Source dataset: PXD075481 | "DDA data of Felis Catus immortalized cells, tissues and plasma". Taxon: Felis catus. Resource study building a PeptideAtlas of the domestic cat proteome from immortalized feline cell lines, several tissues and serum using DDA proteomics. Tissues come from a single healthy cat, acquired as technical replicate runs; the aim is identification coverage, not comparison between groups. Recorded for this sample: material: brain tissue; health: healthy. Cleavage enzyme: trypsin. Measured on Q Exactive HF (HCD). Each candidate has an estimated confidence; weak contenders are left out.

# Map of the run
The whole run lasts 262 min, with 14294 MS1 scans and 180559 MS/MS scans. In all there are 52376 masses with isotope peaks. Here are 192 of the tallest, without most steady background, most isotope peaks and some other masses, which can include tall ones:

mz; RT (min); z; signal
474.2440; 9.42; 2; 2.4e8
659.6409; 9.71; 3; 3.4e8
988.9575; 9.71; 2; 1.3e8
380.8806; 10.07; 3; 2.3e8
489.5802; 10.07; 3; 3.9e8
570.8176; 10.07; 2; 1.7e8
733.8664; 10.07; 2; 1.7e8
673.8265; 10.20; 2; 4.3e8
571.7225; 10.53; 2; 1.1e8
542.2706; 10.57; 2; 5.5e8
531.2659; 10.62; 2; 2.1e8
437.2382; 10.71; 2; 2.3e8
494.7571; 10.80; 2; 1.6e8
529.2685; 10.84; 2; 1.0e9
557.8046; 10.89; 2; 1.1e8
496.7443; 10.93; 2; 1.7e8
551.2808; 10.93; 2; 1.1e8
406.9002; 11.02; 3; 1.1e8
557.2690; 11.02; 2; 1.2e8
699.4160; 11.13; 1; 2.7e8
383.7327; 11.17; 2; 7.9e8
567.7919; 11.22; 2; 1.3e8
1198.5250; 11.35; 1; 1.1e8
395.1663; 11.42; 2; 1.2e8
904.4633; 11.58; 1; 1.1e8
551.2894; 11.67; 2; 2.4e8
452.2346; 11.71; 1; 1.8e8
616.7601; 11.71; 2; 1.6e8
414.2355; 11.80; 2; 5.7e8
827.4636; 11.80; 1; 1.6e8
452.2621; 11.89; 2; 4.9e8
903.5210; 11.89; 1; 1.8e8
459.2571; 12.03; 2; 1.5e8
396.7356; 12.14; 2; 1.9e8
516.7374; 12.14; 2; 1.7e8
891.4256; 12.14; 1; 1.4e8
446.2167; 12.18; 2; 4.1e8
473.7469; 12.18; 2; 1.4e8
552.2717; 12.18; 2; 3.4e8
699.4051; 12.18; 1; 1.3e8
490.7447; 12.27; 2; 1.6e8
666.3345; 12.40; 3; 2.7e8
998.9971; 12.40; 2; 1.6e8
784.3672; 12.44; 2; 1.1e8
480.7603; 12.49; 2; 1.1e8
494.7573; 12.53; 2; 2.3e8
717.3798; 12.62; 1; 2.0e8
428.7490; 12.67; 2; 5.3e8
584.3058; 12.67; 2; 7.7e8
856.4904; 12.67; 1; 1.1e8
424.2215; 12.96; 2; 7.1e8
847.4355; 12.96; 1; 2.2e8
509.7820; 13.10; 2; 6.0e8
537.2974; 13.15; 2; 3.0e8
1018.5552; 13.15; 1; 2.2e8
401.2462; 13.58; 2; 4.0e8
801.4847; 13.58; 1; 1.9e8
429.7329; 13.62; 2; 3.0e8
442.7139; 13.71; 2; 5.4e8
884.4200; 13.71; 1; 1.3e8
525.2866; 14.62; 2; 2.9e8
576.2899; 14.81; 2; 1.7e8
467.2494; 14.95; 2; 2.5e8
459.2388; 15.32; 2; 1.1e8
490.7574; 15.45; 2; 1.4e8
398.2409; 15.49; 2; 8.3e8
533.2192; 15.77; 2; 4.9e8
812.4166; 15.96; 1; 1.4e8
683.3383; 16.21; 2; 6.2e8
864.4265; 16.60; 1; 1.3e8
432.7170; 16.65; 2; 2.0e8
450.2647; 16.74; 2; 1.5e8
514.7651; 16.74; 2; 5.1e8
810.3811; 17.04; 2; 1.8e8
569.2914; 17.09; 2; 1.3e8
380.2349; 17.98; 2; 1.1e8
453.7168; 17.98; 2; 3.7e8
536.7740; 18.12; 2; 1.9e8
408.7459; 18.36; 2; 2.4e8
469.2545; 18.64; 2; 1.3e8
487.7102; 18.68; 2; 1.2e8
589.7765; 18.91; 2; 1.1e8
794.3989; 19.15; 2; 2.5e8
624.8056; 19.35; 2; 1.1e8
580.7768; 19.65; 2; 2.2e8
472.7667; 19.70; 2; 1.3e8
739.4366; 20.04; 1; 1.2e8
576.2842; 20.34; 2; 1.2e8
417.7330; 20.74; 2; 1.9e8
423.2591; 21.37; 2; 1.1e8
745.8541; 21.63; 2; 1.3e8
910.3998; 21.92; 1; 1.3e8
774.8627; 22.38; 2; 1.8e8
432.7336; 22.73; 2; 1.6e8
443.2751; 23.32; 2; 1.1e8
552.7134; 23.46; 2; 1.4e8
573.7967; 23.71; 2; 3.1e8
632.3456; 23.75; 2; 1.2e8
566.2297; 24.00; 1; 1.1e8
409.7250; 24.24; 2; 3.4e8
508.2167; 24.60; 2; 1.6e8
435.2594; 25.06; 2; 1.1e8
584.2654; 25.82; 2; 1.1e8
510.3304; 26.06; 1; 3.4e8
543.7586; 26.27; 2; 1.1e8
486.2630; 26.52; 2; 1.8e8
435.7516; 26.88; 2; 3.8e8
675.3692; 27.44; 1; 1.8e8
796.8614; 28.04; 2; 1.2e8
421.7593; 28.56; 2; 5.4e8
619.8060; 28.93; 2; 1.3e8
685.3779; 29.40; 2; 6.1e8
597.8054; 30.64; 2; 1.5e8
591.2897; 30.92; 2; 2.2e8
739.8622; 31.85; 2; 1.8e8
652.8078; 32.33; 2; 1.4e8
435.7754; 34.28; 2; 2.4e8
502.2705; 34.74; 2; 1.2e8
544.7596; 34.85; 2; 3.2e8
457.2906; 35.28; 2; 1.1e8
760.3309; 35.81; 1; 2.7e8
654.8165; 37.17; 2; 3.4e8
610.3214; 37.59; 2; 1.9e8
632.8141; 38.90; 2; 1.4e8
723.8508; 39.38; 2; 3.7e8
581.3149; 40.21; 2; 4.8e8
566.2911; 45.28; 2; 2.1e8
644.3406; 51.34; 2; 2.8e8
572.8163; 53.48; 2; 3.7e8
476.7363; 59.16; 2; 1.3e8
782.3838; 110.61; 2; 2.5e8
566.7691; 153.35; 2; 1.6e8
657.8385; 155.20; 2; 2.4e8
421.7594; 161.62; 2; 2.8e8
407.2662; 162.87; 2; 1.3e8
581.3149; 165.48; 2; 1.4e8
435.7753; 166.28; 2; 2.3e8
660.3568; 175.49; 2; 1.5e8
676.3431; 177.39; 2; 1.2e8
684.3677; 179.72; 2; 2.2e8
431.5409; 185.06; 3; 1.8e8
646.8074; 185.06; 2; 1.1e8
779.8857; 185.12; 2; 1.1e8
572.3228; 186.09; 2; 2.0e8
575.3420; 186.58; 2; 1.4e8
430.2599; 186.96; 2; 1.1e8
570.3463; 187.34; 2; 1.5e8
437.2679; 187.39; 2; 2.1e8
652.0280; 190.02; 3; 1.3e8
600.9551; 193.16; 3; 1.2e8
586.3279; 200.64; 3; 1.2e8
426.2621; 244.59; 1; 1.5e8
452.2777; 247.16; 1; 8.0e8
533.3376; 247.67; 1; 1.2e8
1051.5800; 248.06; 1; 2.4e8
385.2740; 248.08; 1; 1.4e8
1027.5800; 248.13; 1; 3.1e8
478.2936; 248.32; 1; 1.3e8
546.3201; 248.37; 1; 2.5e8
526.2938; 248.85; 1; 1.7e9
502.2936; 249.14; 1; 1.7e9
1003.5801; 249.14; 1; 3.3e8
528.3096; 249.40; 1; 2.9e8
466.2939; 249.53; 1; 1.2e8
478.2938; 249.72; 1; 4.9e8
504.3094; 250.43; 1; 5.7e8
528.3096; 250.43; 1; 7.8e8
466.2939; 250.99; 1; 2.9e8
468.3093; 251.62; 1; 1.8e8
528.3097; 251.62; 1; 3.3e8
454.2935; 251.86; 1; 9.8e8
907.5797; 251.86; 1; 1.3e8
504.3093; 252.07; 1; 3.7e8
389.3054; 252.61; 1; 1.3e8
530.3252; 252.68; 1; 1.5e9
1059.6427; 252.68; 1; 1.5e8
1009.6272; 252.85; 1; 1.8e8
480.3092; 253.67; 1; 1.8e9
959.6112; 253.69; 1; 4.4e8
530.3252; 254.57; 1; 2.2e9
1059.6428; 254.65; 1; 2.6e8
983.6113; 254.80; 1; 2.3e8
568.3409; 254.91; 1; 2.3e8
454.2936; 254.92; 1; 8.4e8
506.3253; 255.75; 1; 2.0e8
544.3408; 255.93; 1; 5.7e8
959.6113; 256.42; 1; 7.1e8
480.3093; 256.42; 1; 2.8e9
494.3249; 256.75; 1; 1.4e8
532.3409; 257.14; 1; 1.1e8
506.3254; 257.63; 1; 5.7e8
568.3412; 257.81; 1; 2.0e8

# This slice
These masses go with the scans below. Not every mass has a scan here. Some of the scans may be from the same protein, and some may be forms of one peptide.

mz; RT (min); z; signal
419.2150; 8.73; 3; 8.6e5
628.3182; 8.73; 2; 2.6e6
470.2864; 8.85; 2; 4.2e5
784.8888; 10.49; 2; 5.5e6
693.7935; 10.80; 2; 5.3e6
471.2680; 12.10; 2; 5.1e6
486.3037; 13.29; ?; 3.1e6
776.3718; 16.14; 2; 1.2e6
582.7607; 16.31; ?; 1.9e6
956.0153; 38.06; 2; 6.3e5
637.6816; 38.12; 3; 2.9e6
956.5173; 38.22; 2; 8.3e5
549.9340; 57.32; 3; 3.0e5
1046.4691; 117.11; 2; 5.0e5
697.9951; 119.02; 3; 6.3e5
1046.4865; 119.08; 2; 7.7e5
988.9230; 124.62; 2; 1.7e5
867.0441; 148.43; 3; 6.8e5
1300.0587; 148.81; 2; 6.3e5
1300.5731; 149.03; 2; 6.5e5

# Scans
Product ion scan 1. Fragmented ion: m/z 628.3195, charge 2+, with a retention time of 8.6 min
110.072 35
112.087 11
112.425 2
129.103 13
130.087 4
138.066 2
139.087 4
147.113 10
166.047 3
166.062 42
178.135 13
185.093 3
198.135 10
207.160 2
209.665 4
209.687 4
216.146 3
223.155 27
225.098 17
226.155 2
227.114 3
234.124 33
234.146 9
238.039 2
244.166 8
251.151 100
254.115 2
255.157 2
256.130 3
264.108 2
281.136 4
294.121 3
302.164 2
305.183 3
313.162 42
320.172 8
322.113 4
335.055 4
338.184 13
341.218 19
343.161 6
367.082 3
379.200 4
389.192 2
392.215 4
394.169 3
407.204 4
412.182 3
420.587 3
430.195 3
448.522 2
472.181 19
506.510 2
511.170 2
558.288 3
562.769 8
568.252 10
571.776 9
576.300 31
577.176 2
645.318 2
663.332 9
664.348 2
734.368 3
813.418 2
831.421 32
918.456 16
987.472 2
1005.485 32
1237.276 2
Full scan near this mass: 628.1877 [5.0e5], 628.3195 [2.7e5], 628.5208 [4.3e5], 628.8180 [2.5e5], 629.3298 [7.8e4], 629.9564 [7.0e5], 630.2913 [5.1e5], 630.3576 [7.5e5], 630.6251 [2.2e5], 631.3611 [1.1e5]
Shortlist:
1) LHSSPASPSSASK	99%
Source protein: Zinc finger piccolo-type domain-containing protein (BSN, A0ABI7ZKT6)
Fragment matches:
* 110.072 = immonium H
* 129.103 = y1-H2O
* 130.087 = y1-NH3
* 147.113 = y1
* 185.093 = int. SP
* 223.155 = a2
* 225.098 = int. HS
* 234.146 = y2
* 251.151 = b2
* 256.130 = int. SPA
* 305.183 = y3
* 320.172 = b3-H2O
* 338.184 = b3
* 343.161 = int. SSPA
* 392.215 = y4
* 407.204 = b4-H2O
* 430.195 = int. PSSAS
* 558.288 = y6-H2O
* 562.769 = y12-H2O++
* 571.776 = y12++
* 576.300 = y6
* 645.318 = y7-H2O
* 663.332 = y7
* 734.368 = y8
* 813.418 = y9-H2O
* 831.421 = y9
* 918.456 = y10
* 987.472 = y11-H2O
* 1005.485 = y11

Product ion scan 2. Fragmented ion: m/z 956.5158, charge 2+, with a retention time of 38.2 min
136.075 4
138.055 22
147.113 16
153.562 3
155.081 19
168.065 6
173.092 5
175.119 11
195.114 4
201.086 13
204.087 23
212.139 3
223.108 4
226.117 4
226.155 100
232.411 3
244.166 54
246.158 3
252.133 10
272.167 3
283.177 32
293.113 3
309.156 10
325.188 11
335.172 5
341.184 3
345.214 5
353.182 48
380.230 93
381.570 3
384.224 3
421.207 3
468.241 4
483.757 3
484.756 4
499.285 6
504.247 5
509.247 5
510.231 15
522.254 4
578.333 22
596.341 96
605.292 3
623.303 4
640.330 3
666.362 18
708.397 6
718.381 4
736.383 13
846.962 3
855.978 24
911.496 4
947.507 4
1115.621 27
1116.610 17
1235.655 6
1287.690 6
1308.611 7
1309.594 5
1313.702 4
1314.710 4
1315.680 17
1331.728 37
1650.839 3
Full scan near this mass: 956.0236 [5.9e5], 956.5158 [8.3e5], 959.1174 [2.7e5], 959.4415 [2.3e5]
Shortlist:
1) AEPGPKPPPETTLPPGTPK selected as M+1	90%
Source protein: Zinc finger piccolo-type domain-containing protein (BSN, A0ABI7ZKT6)
Fragment matches:
* 147.113 = y1
* 173.092 = a2
* 201.086 = b2
* 226.155 = y2-H2O
* 244.166 = y2
* 252.133 = int. PGP
* 283.177 = int. GPK
* 345.214 = y3
* 353.182 = int. PPGT
* 380.230 = int. PGPK
* 384.224 = y4-H2O
* 421.207 = int. PPPE
* 499.285 = y5
* 522.254 = int. PPPET
* 578.333 = y6-H2O
* 596.341 = y6
* 623.303 = int. PPPETT
* 666.362 = y13++
* 846.962 = y17-H2O++
* 855.978 = y17++
* 911.496 = y18-H2O++
* 947.507 = precursor-NH3++
* 1287.690 = a13
* 1313.702 = y13-H2O
* 1314.710 = y13-NH3
* 1315.680 = b13
* 1331.728 = y13
* 1650.839 = b17-NH3

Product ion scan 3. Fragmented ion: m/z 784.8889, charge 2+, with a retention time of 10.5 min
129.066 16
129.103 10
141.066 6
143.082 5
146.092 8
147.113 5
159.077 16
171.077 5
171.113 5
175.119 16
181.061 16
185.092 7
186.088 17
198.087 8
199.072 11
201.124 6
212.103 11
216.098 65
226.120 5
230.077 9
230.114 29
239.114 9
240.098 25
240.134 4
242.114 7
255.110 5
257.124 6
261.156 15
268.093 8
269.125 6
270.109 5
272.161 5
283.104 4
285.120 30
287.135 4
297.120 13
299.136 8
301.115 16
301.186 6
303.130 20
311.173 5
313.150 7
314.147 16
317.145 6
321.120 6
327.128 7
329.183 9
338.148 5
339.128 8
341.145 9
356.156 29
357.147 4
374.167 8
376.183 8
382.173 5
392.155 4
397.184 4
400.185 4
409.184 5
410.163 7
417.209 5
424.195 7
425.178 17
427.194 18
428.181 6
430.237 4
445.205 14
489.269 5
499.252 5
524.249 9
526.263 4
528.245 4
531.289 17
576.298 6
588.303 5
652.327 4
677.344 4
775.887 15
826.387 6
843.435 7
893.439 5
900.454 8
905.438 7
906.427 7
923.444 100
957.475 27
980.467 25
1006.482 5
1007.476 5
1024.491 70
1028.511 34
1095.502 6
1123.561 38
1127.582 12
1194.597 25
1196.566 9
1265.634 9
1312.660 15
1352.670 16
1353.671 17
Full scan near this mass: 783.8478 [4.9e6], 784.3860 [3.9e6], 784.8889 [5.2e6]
Shortlist:
1) QQGQVAGGPSQPTGTR	99%
Source protein: Zinc finger piccolo-type domain-containing protein (BSN, A0ABI7ZKT6)
Fragment matches:
* 175.119 = y1
* 186.088 = int. AGG
* 212.103 = int. GGP
* 239.114 = b2-H2O
* 240.098 = b2-NH3
* 242.114 = int. GPS
* 257.124 = b2
* 297.120 = b3-NH3
* 299.136 = int. GGPS
* 313.150 = int. PSQ
* 314.147 = b3
* 417.209 = y4-NH3
* 424.195 = b4-H2O
* 425.178 = b4-NH3
* 524.249 = b5-NH3
* 531.289 = y5
* 775.887 = precursor-H2O++
* 843.435 = y8
* 900.454 = y9
* 957.475 = y10
* 1028.511 = y11
* 1127.582 = y12
* 1312.660 = y14
Likely interfering peptide: SQSAAVTPSSTTSSTR (2+, m/z 784.38): b2 216.098, b3 303.130, b4 374.167, b5 445.205, y6 652.327, y8 826.387, y9 923.444, y10 1024.491, y11 1123.561, y12 1194.597, y13 1265.634, y14 1352.670

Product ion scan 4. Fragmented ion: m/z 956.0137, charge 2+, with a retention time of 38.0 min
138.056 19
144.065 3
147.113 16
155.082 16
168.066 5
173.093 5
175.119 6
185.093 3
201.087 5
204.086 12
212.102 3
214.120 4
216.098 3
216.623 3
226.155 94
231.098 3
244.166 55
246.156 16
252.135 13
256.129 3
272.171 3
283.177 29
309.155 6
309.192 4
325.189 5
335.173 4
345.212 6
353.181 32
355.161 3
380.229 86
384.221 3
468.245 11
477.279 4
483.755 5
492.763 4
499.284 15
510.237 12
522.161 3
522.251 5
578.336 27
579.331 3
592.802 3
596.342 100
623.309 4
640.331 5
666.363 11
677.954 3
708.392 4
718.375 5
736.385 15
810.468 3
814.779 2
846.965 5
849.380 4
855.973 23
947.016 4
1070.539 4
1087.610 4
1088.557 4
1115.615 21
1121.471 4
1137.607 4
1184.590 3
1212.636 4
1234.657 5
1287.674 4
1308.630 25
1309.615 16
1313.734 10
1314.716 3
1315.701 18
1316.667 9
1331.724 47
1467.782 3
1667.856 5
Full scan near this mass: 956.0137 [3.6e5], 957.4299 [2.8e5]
Shortlist:
1) AEPGPKPPPETTLPPGTPK	99%
Source protein: Zinc finger piccolo-type domain-containing protein (BSN, A0ABI7ZKT6)
Fragment matches:
* 147.113 = y1
* 155.082 = int. PG
* 173.093 = a2
* 201.087 = b2
* 226.155 = y2-H2O
* 231.098 = int. ET
* 244.166 = y2
* 252.135 = int. PGP
* 256.129 = int. PGT
* 283.177 = int. GPK
* 345.212 = y3
* 353.181 = int. PPGT
* 355.161 = b4
* 380.229 = int. PGPK
* 384.221 = y4-H2O
* 477.279 = int. PGPKP
* 499.284 = y5
* 522.251 = int. PPPET
* 578.336 = y6-H2O
* 592.802 = b12-H2O++
* 596.342 = y6
* 666.363 = y13++
* 810.468 = y8
* 846.965 = y17-H2O++
* 855.973 = y17++
* 947.016 = precursor-H2O++
* 1137.607 = y11
* 1184.590 = b12-H2O
* 1234.657 = y12
* 1314.716 = y13-NH3
* 1315.701 = b13
* 1331.724 = y13
* 1667.856 = b17

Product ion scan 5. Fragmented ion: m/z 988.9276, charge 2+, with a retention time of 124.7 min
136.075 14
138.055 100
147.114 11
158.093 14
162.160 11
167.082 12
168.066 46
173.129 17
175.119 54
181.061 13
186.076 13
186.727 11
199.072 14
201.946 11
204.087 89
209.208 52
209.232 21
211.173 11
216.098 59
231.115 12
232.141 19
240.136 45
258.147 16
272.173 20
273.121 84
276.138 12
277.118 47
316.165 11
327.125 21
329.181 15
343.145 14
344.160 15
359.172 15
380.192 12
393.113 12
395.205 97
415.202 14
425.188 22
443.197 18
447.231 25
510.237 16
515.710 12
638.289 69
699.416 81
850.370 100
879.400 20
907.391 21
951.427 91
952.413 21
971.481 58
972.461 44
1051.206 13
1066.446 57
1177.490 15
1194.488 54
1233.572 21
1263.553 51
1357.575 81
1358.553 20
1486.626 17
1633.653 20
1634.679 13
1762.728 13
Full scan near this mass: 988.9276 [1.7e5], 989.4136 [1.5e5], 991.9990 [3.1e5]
Shortlist:
1) SQGAFEYQDTPDQDYGR	99%
Source protein: Zinc finger piccolo-type domain-containing protein (BSN, A0ABI7ZKT6)
Fragment matches:
* 136.075 = immonium Y
* 158.093 = y1-NH3
* 175.119 = y1
* 199.072 = b2-NH3
* 216.098 = b2
* 232.141 = y2
* 273.121 = b3
* 277.118 = int. FE
* 316.165 = a4
* 344.160 = b4
* 395.205 = y3
* 510.237 = y4
* 638.289 = y5
* 850.370 = y7
* 951.427 = y8
* 1066.446 = y9
* 1177.490 = y10-NH3
* 1357.575 = y11
* 1486.626 = y12

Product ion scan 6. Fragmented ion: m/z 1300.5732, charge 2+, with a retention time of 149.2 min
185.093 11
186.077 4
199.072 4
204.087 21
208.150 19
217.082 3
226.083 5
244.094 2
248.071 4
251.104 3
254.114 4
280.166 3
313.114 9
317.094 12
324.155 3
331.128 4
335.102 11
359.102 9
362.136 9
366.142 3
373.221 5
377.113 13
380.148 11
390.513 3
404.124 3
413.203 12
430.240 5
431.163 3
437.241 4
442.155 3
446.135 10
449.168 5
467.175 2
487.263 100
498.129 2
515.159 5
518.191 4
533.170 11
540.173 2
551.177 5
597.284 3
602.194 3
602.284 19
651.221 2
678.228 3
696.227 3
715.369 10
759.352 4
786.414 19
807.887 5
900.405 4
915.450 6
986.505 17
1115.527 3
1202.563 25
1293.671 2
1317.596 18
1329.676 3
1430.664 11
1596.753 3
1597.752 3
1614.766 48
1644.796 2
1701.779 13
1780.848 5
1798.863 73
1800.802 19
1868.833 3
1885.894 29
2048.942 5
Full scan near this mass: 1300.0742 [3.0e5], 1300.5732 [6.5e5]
Shortlist:
1) SSC(+57.02)SEYSPSPSLDSEAEALDGGPTR selected as M+1	99%
Source protein: Zinc finger piccolo-type domain-containing protein (BSN, A0ABI7ZKT6)
Fragment matches:
* 185.093 = int. SP
* 199.072 = int. SE-H2O
* 217.082 = int. SE
* 248.071 = int. SC(+57.02)
* 251.104 = int. YS
* 317.094 = b3-H2O
* 335.102 = b3
* 359.102 = int. C(+57.02)SE-H2O
* 362.136 = int. SEY-H2O
* 373.221 = y3
* 377.113 = int. C(+57.02)SE
* 380.148 = int. SEY
* 404.124 = b4-H2O
* 413.203 = int. PSLD
* 430.240 = y4
* 467.175 = int. SEYS
* 487.263 = y5
* 533.170 = b5-H2O
* 540.173 = int. C(+57.02)SEY
* 551.177 = b5
* 597.284 = int. PSPSLD
* 602.284 = y6
* 696.227 = b6-H2O
* 715.369 = y7
* 759.352 = y15++
* 786.414 = y8
* 807.887 = y16++
* 915.450 = y9
* 986.505 = y10
* 1115.527 = y11
* 1202.563 = y12
* 1317.596 = y13
* 1430.664 = y14
* 1596.753 = y16-H2O
* 1597.752 = y16-NH3
* 1614.766 = y16
* 1701.779 = y17
* 1780.848 = y18-H2O
* 1798.863 = y18
* 1868.833 = y19-NH3
* 1885.894 = y19
* 2048.942 = y20

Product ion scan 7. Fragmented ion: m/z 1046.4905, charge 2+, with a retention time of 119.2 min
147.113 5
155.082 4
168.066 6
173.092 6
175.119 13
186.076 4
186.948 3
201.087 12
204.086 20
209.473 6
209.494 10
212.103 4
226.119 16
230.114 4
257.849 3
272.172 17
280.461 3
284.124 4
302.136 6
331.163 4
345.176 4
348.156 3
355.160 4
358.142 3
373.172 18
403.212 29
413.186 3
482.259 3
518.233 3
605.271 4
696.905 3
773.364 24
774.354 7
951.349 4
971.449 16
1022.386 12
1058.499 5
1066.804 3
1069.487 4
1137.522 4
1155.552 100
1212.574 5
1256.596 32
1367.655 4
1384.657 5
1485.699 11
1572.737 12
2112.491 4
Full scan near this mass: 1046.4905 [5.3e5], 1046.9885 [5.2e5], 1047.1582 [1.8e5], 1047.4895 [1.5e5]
Shortlist:
1) ATAEFSTQTPSPTPASDMPR	99%
Source protein: Zinc finger piccolo-type domain-containing protein (BSN, A0ABI7ZKT6)
Fragment matches:
* 155.082 = b2-H2O
* 173.092 = b2
* 175.119 = y1
* 201.087 = int. AE
* 212.103 = int. TQ-H2O
* 226.119 = b3-H2O
* 230.114 = int. TQ
* 272.172 = y2
* 284.124 = int. TAE-H2O
* 302.136 = int. TAE
* 331.163 = int. TQT
* 345.176 = a4
* 348.156 = int. AEF
* 355.160 = b4-H2O
* 373.172 = b4
* 403.212 = y3
* 518.233 = y4
* 605.271 = y5
* 773.364 = y7
* 1058.499 = y10
* 1155.552 = y11
* 1256.596 = y12
* 1384.657 = y13
* 1485.699 = y14
* 1572.737 = y15

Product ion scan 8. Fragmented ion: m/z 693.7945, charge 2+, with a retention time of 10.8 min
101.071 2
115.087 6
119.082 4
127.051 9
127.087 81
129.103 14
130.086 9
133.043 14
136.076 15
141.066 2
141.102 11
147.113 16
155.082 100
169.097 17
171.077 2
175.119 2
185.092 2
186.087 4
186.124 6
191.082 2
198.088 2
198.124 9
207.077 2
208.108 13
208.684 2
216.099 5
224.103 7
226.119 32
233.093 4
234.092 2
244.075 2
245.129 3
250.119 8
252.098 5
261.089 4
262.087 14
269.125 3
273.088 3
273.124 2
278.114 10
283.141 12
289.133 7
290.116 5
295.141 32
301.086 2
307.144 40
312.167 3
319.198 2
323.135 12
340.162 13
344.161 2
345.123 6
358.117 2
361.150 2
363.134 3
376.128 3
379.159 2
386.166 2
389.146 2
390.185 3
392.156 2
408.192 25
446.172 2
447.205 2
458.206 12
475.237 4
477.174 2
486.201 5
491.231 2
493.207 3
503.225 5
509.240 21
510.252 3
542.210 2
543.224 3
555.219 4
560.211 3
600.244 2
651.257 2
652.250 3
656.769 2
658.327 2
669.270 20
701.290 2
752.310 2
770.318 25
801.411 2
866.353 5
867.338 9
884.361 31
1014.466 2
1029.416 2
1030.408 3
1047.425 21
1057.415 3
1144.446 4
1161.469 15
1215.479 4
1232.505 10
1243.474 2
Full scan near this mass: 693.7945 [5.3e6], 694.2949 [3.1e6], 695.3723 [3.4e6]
Shortlist:
1) GPANYNTC(+57.02)TTC(+57.02)K	99%
Source protein: Zinc finger piccolo-type domain-containing protein (BSN, A0ABI7ZKT6)
Fragment matches:
* 127.087 = a2
* 129.103 = y1-H2O
* 130.086 = y1-NH3
* 133.043 = immonium C(cam)
* 136.076 = immonium Y
* 141.102 = int. PA-CO
* 147.113 = y1
* 155.082 = b2
* 169.097 = int. PA
* 186.087 = int. AN
* 198.088 = int. NT-H2O
* 198.124 = a3
* 208.108 = b3-H2O
* 216.099 = int. NT
* 226.119 = b3
* 234.092 = int. TC(+57.02)-CO
* 244.075 = int. TC(+57.02)-H2O
* 250.119 = int. NY-CO
* 262.087 = int. TC(+57.02)
* 278.114 = int. NY
* 283.141 = int. PAN
* 289.133 = y2-H2O
* 290.116 = y2-NH3
* 307.144 = y2
* 312.167 = a4
* 323.135 = b4-NH3
* 340.162 = b4
* 345.123 = int. TC(+57.02)T-H2O
* 358.117 = int. NTC(+57.02)-H2O
* 361.150 = int. YNT-H2O
* 363.134 = int. TC(+57.02)T
* 376.128 = int. NTC(+57.02)
* 379.159 = int. YNT
* 390.185 = y3-H2O
* 392.156 = int. NYN
* 408.192 = y3
* 477.174 = int. NTC(+57.02)T
* 486.201 = b5-NH3
* 491.231 = y4-H2O
* 493.207 = int. NYNT
* 503.225 = b5
* 509.240 = y4
* 600.244 = b6-NH3
* 651.257 = y5-H2O
* 652.250 = y5-NH3
* 656.769 = y11-NH3++
* 669.270 = y5
* 701.290 = b7-NH3
* 752.310 = y6-H2O
* 770.318 = y6
* 866.353 = y7-H2O
* 867.338 = y7-NH3
* 884.361 = y7
* 1029.416 = y8-H2O
* 1030.408 = y8-NH3
* 1047.425 = y8
* 1144.446 = y9-NH3
* 1161.469 = y9
* 1215.479 = y10-NH3
* 1232.505 = y10

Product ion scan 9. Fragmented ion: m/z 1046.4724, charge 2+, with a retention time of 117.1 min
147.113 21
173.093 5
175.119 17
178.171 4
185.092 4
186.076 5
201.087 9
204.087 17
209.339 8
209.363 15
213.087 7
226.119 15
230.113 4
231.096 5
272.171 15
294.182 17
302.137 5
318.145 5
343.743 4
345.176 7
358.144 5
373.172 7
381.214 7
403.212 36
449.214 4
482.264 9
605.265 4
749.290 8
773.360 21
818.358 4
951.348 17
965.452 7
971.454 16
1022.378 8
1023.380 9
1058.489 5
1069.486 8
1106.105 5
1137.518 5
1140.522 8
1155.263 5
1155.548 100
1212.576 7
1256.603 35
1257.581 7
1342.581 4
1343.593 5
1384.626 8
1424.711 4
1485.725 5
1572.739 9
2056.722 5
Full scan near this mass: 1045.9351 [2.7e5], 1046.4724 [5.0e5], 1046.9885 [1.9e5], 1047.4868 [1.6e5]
The same precursor as scan 7, but 2 min earlier. Shared peaks include that scan's y5, y7, y10, y11, y12, y13, y14 and y15.
Shortlist:
1) ATAEFSTQTPSPTPASDMPR	90%
Source protein: Zinc finger piccolo-type domain-containing protein (BSN, A0ABI7ZKT6)
Fragment matches:
* 173.093 = b2
* 175.119 = y1
* 185.092 = int. PS
* 201.087 = int. AE
* 226.119 = b3-H2O
* 230.113 = int. TQ
* 272.171 = y2
* 302.137 = int. TAE
* 345.176 = a4
* 373.172 = b4
* 403.212 = y3
* 605.265 = y5
* 773.360 = y7
* 818.358 = b8-H2O
* 971.454 = y9
* 1058.489 = y10
* 1137.518 = y11-H2O
* 1155.548 = y11
* 1256.603 = y12
* 1384.626 = y13
* 1485.725 = y14
* 1572.739 = y15

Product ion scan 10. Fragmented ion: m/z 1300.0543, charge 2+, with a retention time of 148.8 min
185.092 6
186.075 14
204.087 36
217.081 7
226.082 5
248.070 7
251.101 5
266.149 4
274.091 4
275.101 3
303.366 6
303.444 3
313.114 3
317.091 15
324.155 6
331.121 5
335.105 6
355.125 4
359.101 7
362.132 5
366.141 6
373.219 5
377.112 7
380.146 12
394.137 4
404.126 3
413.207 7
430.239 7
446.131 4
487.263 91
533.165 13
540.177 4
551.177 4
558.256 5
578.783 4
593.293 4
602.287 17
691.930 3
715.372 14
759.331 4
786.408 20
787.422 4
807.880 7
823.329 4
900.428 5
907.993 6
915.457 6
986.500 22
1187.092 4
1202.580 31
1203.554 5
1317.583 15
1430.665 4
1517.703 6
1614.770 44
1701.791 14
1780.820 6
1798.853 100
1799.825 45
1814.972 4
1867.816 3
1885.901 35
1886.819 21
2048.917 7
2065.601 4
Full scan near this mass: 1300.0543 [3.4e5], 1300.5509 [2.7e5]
Shortlist:
1) SSC(+57.02)SEYSPSPSLDSEAEALDGGPTR	99%
Source protein: Zinc finger piccolo-type domain-containing protein (BSN, A0ABI7ZKT6)
Fragment matches:
* 185.092 = int. SP
* 217.081 = int. SE
* 248.070 = int. SC(+57.02)
* 251.101 = int. YS
* 317.091 = b3-H2O
* 335.105 = b3
* 359.101 = int. C(+57.02)SE-H2O
* 362.132 = int. SEY-H2O
* 373.219 = y3
* 377.112 = int. C(+57.02)SE
* 380.146 = int. SEY
* 404.126 = b4-H2O
* 413.207 = y4-NH3
* 430.239 = y4
* 487.263 = y5
* 533.165 = b5-H2O
* 540.177 = int. C(+57.02)SEY
* 551.177 = b5
* 602.287 = y6
* 715.372 = y7
* 786.408 = y8
* 807.880 = y16++
* 915.457 = y9
* 986.500 = y10
* 1202.580 = y12
* 1317.583 = y13
* 1430.665 = y14
* 1517.703 = y15
* 1614.770 = y16
* 1701.791 = y17
* 1780.820 = y18-H2O
* 1798.853 = y18
* 1885.901 = y19
* 2048.917 = y20

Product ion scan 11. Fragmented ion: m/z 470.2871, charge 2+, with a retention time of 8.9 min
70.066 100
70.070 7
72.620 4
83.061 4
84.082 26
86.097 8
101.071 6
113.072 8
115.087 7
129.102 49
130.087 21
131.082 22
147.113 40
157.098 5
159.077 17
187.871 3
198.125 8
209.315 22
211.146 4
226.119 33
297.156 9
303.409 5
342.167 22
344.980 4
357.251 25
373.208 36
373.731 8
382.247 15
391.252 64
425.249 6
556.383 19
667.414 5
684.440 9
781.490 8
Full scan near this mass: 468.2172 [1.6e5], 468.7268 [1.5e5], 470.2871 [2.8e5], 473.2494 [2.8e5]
Shortlist:
1) ASPQAKPLK	90%
Source protein: Zinc finger piccolo-type domain-containing protein (BSN, A0ABI7ZKT6)
Fragment matches:
* 70.066 = immonium P
* 84.082 = immonium K-NH3
* 86.097 = immonium L/I
* 101.071 = immonium Q
* 129.102 = y1-H2O
* 130.087 = y1-NH3
* 131.082 = a2
* 147.113 = y1
* 159.077 = b2
* 198.125 = int. PQ-CO
* 211.146 = int. PL
* 226.119 = int. PQ
* 297.156 = int. PQA
* 357.251 = y3
* 391.252 = y7++
* 425.249 = int. PQAK
* 556.383 = y5
* 667.414 = y6-NH3
* 684.440 = y6
* 781.490 = y7

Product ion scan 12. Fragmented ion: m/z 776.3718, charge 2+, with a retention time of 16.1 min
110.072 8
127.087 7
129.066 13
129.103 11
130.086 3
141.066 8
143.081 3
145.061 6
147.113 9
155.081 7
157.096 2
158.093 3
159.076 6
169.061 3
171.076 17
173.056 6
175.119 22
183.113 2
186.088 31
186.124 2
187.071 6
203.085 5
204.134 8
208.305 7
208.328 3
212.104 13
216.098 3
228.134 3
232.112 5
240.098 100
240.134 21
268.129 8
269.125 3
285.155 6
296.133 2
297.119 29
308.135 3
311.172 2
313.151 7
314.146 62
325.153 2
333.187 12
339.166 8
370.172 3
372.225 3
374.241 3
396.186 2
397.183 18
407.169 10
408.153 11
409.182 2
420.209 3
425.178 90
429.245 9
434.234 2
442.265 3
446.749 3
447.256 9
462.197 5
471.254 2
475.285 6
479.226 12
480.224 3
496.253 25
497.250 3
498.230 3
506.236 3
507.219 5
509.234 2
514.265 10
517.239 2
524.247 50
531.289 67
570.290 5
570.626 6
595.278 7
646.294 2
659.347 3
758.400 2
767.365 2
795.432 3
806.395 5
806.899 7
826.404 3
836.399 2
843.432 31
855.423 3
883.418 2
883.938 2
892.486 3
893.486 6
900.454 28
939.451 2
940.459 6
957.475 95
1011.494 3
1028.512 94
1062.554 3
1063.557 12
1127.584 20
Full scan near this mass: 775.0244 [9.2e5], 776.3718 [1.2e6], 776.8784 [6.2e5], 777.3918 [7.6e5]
Against scan 3, this peptide measures about 17.03 Da lighter. Shared peaks include that scan's y1, y5, y8, y9, y10, y11 and y12. Moved by the same mass: that scan's b2 to 240.098, b3 to 297.119.
Shortlist:
1) (-17.03)-QQGQVAGGPSQPTGTR	99%
Source protein: Zinc finger piccolo-type domain-containing protein (BSN, A0ABI7ZKT6)
Fragment matches:
* 127.087 = int. GP-CO
* 129.066 = int. AG
* 141.066 = int. TG-H2O
* 155.081 = int. GP
* 158.093 = y1-NH3
* 159.076 = int. TG
* 175.119 = y1
* 186.088 = int. QG
* 212.104 = a2
* 216.098 = int. SQ
* 228.134 = int. QV
* 240.098 = b2
* 269.125 = a3
* 285.155 = int. GQV
* 297.119 = b3
* 313.151 = int. PSQ
* 314.146 = int. QGQ
* 333.187 = y3
* 370.172 = int. GPSQ
* 397.183 = a4
* 407.169 = b4-H2O
* 408.153 = b4-NH3
* 425.178 = b4
* 434.234 = y4
* 496.253 = a5
* 506.236 = b5-H2O
* 507.219 = b5-NH3
* 514.265 = y5-NH3
* 524.247 = b5
* 531.289 = y5
* 595.278 = b6
* 659.347 = y6
* 826.404 = y8-NH3
* 843.432 = y8
* 900.454 = y9
* 957.475 = y10
* 1011.494 = y11-NH3
* 1028.512 = y11
* 1127.584 = y12

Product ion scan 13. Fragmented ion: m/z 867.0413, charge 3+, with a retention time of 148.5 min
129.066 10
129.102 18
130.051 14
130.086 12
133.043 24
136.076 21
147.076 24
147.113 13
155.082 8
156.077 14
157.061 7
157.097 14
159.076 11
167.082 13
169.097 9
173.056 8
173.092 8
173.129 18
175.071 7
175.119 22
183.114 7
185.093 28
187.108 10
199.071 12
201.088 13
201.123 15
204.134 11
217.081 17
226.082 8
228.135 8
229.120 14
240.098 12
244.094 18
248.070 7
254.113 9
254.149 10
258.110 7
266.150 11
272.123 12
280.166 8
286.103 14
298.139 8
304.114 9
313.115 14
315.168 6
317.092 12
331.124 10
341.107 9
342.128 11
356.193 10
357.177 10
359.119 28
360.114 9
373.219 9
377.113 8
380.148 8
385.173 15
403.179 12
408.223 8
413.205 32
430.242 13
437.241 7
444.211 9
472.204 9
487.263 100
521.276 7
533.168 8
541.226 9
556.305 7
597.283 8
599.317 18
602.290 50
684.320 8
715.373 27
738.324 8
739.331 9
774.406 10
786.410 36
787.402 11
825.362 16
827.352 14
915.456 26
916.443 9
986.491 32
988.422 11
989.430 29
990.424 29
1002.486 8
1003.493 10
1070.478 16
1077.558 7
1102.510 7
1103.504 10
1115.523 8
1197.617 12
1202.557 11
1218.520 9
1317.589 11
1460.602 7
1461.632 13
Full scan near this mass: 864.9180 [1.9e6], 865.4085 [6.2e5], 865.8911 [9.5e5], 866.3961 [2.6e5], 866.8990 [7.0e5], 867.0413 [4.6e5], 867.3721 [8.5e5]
The same neutral mass as scan 10, in a different charge state and at about the same time. Recurring here: scan 10's y5, y6, y7, y8, y9, y10, y12 and y13.
Shortlist:
1) SSC(+57.02)SEYSPSPSLDSEAEALDGGPTR	99%
Source protein: Zinc finger piccolo-type domain-containing protein (BSN, A0ABI7ZKT6)
Fragment matches:
* 133.043 = immonium C(cam)
* 136.076 = immonium Y
* 147.076 = a2
* 157.061 = b2-H2O
* 175.071 = b2
* 175.119 = y1
* 254.113 = int. SPS-H2O
* 272.123 = int. SPS
* 317.092 = b3-H2O
* 356.193 = y3-NH3
* 357.177 = int. ALDG
* 373.219 = y3
* 377.113 = int. C(+57.02)SE
* 380.148 = int. SEY
* 403.179 = int. SLDS
* 413.205 = int. PSLD
* 430.242 = y4
* 487.263 = y5
* 533.168 = b5-H2O
* 602.290 = y6
* 715.373 = y7
* 786.410 = y8
* 915.456 = y9
* 986.491 = y10
* 1115.523 = y11
* 1202.557 = y12
* 1317.589 = y13

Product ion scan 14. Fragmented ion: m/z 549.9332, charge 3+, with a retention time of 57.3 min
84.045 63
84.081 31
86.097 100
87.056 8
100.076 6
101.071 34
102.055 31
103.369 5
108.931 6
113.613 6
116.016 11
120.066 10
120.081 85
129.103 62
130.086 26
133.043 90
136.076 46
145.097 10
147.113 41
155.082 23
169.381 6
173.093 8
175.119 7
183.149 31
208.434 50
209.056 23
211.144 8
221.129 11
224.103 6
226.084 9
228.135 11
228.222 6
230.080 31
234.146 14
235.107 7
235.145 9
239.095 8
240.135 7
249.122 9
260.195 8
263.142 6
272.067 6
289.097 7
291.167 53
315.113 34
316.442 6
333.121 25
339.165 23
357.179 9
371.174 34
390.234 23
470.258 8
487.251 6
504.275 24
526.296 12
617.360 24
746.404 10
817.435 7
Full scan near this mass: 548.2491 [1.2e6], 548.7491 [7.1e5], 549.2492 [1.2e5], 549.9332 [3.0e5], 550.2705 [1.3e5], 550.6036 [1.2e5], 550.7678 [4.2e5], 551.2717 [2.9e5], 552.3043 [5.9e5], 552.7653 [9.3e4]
Shortlist:
1) ATC(+57.02)PLC(+57.02)QAELNVGSK	99%
Source protein: Zinc finger piccolo-type domain-containing protein (BSN, A0ABI7ZKT6)
Fragment matches:
* 84.045 = immonium E-H2O
* 84.081 = immonium K-NH3
* 86.097 = immonium L/I
* 87.056 = immonium N
* 101.071 = immonium Q
* 102.055 = immonium E
* 129.103 = y1-H2O
* 130.086 = y1-NH3
* 133.043 = immonium C(cam)
* 145.097 = a2
* 147.113 = y1
* 155.082 = b2-H2O
* 173.093 = b2
* 234.146 = y2
* 291.167 = y3
* 315.113 = b3-H2O
* 333.121 = b3
* 339.165 = int. ELN-H2O
* 357.179 = int. ELN
* 371.174 = int. C(+57.02)PL
* 390.234 = y4
* 487.251 = y5-NH3
* 504.275 = y5
* 617.360 = y6
* 746.404 = y7
* 817.435 = y8

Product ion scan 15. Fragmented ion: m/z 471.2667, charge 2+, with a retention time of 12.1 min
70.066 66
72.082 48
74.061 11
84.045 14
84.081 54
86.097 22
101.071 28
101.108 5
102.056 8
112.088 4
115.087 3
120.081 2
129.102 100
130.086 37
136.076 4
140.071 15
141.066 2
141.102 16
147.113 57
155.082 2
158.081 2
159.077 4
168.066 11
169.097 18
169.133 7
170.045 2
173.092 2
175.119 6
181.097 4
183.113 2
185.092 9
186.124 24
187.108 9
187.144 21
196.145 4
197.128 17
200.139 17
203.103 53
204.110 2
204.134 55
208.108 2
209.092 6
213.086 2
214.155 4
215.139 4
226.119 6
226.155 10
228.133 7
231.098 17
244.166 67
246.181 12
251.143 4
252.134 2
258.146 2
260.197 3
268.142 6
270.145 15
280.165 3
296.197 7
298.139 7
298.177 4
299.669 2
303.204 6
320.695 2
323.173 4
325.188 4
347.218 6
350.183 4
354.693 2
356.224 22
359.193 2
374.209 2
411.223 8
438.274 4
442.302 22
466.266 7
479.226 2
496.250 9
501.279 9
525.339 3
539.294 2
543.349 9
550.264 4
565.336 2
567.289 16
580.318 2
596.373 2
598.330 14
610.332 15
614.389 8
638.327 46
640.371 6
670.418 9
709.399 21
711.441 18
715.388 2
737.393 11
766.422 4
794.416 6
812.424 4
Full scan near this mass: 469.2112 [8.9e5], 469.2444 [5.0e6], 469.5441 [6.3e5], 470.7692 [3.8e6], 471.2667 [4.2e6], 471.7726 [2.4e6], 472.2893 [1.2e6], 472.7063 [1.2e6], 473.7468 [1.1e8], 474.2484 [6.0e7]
Shortlist:
1) TEPATPVVK	99%
Source protein: Zinc finger piccolo-type domain-containing protein (BSN, A0ABI7ZKT6)
Fragment matches:
* 70.066 = immonium P
* 72.082 = immonium V
* 74.061 = a1
* 84.045 = immonium E-H2O
* 84.081 = immonium K-NH3
* 101.108 = immonium K
* 102.056 = immonium E
* 129.102 = y1-H2O
* 130.086 = y1-NH3
* 147.113 = y1
* 203.103 = a2
* 213.086 = b2-H2O
* 231.098 = b2
* 246.181 = y2
* 252.134 = int. PAT-H2O
* 270.145 = int. PAT
* 280.165 = int. TPV-H2O
* 296.197 = int. PVV
* 298.139 = int. EPA
* 298.177 = int. TPV
* 347.218 = y7-H2O++
* 356.224 = y7++
* 442.302 = y4
* 466.266 = int. PATPV
* 525.339 = y5-H2O
* 543.349 = y5
* 565.336 = int. PATPVV
* 596.373 = y6-H2O
* 614.389 = y6
* 711.441 = y7

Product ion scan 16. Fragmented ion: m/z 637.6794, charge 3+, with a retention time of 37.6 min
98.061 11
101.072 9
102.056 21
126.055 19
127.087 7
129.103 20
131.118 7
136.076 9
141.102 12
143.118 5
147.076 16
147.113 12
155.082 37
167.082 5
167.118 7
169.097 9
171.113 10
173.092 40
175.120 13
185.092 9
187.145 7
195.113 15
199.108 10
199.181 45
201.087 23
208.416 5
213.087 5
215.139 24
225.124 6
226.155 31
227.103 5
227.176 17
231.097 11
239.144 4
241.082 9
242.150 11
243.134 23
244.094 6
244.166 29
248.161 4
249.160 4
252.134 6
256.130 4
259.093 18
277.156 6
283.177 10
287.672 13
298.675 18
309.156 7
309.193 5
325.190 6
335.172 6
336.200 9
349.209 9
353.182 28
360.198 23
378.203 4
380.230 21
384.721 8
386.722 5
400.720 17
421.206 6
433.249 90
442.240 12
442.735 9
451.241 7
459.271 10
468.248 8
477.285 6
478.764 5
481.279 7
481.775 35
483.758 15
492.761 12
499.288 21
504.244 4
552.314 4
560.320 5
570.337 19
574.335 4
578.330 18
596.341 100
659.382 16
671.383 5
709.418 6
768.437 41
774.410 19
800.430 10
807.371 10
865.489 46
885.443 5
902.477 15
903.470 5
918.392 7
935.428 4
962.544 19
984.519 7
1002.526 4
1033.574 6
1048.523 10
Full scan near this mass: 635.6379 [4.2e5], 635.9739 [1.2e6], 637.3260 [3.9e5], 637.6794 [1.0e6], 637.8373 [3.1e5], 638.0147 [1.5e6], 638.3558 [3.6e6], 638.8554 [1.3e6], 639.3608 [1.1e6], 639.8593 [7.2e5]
The same neutral mass as scan 4, in a different charge state and at about the same time. The peaks in common include scan 4's b2, y1, y2, y5 and y6.
Shortlist:
1) AEPGPKPPPETTLPPGTPK	90%
Source protein: Zinc finger piccolo-type domain-containing protein (BSN, A0ABI7ZKT6)
Fragment matches:
* 102.056 = immonium E
* 129.103 = y1-H2O
* 147.113 = y1
* 173.092 = a2
* 201.087 = b2
* 226.155 = y2-H2O
* 244.166 = y2
* 252.134 = int. PGP
* 256.130 = int. PGT
* 283.177 = int. GPK
* 298.675 = y6++
* 353.182 = int. PPGT
* 380.230 = int. PGPK
* 421.206 = int. PPPE
* 477.285 = int. PGPKP
* 481.279 = y5-H2O
* 499.288 = y5
* 574.335 = int. PGPKPP
* 578.330 = y6-H2O
* 596.341 = y6
* 709.418 = y7
* 774.410 = b8
Likely interfering peptide: LEAPPPTPGQLR (2+, m/z 638.36): y1 175.120, b2 243.134, y5 570.337, y6 671.383, y7 768.437, y8 865.489, y9 962.544, y10 1033.574

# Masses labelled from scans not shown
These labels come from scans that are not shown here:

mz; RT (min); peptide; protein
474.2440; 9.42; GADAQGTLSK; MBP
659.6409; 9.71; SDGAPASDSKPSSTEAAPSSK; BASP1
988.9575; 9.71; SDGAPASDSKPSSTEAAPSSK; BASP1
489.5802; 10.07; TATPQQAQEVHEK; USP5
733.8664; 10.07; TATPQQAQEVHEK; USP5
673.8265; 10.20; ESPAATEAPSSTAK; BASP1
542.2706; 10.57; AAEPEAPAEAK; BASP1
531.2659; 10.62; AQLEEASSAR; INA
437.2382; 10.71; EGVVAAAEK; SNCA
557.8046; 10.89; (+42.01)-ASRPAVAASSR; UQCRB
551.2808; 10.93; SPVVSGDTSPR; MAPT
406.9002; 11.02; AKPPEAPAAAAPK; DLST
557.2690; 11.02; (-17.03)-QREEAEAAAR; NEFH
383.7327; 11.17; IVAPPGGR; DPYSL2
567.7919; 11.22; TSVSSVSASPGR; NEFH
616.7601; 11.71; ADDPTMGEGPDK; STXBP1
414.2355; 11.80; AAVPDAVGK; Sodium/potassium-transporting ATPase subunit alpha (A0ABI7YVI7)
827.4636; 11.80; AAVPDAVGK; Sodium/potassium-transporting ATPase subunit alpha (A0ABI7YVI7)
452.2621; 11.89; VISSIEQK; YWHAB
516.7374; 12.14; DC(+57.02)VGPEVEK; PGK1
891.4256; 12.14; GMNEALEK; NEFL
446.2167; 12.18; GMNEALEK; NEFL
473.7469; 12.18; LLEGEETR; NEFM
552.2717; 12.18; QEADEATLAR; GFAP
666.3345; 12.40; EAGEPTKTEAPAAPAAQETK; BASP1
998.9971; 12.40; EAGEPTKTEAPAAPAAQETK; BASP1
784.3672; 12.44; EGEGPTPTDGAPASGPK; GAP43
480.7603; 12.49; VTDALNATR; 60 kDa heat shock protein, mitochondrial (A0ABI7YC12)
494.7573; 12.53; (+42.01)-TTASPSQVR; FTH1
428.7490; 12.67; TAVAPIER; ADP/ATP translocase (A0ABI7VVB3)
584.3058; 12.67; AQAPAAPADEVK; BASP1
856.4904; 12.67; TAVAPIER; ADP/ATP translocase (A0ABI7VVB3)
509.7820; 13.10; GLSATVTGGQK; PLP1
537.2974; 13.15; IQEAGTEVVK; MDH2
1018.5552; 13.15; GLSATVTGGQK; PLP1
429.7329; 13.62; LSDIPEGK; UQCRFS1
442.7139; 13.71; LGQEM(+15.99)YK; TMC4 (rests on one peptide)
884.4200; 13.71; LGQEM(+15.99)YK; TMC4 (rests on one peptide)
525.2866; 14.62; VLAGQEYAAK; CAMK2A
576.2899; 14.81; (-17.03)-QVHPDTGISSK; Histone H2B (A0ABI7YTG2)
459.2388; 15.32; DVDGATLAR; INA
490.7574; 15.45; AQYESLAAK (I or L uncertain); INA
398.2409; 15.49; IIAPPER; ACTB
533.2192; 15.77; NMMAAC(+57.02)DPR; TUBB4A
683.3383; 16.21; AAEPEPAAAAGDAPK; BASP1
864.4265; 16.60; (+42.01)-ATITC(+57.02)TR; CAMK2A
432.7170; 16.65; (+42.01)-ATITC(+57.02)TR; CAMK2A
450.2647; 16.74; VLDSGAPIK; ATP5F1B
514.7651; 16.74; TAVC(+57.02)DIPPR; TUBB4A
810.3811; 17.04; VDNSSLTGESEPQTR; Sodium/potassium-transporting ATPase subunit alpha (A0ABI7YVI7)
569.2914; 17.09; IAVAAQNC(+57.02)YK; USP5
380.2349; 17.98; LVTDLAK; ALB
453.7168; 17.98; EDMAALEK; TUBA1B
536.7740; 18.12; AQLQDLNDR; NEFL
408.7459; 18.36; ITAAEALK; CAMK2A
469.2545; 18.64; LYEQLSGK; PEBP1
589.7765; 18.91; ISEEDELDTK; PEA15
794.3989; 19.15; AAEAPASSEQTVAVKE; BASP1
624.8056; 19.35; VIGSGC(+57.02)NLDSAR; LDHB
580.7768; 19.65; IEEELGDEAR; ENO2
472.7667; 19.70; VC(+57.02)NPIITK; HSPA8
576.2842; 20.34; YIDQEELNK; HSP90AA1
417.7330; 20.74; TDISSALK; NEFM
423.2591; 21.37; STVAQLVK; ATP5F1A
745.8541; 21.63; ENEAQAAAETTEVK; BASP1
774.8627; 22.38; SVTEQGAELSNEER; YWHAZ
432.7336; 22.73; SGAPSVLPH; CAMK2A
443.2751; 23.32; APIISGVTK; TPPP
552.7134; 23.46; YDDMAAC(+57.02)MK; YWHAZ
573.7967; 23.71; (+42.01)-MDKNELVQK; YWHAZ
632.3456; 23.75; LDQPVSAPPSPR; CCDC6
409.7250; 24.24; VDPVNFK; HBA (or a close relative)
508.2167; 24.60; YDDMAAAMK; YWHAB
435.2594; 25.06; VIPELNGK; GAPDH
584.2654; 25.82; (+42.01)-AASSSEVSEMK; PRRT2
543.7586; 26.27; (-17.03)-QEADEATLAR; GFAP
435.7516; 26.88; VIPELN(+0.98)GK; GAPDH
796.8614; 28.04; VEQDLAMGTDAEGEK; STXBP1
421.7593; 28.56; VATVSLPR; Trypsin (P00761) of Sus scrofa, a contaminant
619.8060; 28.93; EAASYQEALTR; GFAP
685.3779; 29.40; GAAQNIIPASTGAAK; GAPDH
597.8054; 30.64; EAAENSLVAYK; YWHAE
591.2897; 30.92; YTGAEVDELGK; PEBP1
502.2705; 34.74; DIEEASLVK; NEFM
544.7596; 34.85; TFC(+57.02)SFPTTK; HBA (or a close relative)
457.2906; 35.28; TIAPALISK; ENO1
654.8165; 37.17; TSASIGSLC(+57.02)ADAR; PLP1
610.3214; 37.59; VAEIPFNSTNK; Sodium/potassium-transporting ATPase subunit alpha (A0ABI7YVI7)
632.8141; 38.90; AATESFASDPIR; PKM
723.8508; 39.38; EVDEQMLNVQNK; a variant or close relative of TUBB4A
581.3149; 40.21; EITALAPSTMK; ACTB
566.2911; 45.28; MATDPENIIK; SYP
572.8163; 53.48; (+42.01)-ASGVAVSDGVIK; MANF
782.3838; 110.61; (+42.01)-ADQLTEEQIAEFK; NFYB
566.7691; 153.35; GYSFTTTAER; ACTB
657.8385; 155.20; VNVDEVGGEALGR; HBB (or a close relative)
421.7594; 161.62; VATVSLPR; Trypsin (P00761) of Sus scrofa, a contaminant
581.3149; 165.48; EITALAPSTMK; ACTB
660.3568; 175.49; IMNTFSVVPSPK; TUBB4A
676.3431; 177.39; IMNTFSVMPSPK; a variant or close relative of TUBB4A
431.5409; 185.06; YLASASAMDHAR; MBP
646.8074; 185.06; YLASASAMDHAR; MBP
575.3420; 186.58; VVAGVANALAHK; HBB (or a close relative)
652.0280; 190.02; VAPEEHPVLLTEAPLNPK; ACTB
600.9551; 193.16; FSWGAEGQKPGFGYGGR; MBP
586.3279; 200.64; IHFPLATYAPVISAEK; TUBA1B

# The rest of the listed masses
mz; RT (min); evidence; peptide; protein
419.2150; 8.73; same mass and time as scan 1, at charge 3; LHSSPASPSSASK; BSN
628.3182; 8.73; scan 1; LHSSPASPSSASK; BSN
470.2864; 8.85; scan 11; ASPQAKPLK; BSN
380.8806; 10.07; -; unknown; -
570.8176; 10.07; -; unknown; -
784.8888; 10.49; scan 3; QQGQVAGGPSQPTGTR; BSN
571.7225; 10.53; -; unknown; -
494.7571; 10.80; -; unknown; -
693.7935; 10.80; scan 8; GPANYNTC(+57.02)TTC(+57.02)K; BSN
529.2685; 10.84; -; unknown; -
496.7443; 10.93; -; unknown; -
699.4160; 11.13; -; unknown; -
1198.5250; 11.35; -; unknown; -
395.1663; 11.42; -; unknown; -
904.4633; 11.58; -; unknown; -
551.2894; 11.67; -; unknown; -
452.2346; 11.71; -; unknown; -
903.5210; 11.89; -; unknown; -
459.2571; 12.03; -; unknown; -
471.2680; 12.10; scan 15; TEPATPVVK; BSN
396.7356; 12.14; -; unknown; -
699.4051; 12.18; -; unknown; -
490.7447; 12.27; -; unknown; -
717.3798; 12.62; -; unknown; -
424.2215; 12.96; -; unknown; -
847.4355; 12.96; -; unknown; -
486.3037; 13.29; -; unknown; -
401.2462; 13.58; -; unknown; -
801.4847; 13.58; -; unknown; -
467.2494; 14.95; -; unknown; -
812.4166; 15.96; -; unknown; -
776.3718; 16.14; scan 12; (-17.03)-QQGQVAGGPSQPTGTR; BSN
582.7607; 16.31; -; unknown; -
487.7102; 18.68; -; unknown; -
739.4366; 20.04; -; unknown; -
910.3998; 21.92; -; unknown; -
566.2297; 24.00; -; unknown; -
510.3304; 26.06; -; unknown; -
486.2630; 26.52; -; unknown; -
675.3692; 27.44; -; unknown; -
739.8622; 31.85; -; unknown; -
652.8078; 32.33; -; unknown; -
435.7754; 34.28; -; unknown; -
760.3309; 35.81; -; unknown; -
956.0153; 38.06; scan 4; AEPGPKPPPETTLPPGTPK; BSN
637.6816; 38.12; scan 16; AEPGPKPPPETTLPPGTPK; BSN
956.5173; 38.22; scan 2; AEPGPKPPPETTLPPGTPK selected as M+1; BSN
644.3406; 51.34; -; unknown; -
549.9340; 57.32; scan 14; ATC(+57.02)PLC(+57.02)QAELNVGSK; BSN
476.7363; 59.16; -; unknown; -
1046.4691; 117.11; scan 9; ATAEFSTQTPSPTPASDMPR; BSN
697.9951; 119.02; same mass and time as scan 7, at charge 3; ATAEFSTQTPSPTPASDMPR; BSN
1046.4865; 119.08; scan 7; ATAEFSTQTPSPTPASDMPR; BSN
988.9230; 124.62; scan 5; SQGAFEYQDTPDQDYGR; BSN
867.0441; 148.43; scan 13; SSC(+57.02)SEYSPSPSLDSEAEALDGGPTR; BSN
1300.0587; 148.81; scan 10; SSC(+57.02)SEYSPSPSLDSEAEALDGGPTR; BSN
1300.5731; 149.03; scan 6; SSC(+57.02)SEYSPSPSLDSEAEALDGGPTR selected as M+1; BSN
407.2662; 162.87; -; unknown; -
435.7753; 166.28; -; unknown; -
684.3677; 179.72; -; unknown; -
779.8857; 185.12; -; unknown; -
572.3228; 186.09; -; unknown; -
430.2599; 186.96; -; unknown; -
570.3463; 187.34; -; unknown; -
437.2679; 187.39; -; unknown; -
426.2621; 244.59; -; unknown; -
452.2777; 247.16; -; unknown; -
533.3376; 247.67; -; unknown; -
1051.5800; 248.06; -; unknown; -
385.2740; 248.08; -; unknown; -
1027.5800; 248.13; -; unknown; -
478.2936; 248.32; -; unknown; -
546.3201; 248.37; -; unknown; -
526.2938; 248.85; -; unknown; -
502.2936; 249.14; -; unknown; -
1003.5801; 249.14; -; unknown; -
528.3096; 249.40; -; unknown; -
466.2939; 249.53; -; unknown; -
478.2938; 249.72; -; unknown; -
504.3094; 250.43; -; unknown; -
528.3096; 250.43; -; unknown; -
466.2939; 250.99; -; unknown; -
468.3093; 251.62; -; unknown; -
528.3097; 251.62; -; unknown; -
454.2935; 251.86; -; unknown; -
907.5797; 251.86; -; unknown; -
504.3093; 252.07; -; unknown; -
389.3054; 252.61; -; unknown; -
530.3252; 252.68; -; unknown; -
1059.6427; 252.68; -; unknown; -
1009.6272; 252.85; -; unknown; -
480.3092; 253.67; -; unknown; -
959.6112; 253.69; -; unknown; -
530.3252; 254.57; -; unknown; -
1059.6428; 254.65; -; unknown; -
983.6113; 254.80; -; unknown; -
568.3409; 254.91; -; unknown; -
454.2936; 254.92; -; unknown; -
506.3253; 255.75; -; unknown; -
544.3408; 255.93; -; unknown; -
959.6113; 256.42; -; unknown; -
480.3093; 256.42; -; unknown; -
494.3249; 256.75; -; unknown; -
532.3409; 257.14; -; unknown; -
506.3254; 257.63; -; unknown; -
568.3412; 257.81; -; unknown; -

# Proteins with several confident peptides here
- Scans 1, 2, 3, 4, 5, 6, 7, 8, 9, 10, 11, 12, 13, 14, 15 and 16: 10 peptides of Zinc finger piccolo-type domain-containing protein (BSN, A0ABI7ZKT6). These scans cover residues 471-497, 587-595, 617-635, 643-651, 1122-1146, 1202-1234, 1351-1363 and 1495-1514 of its 3927 residues.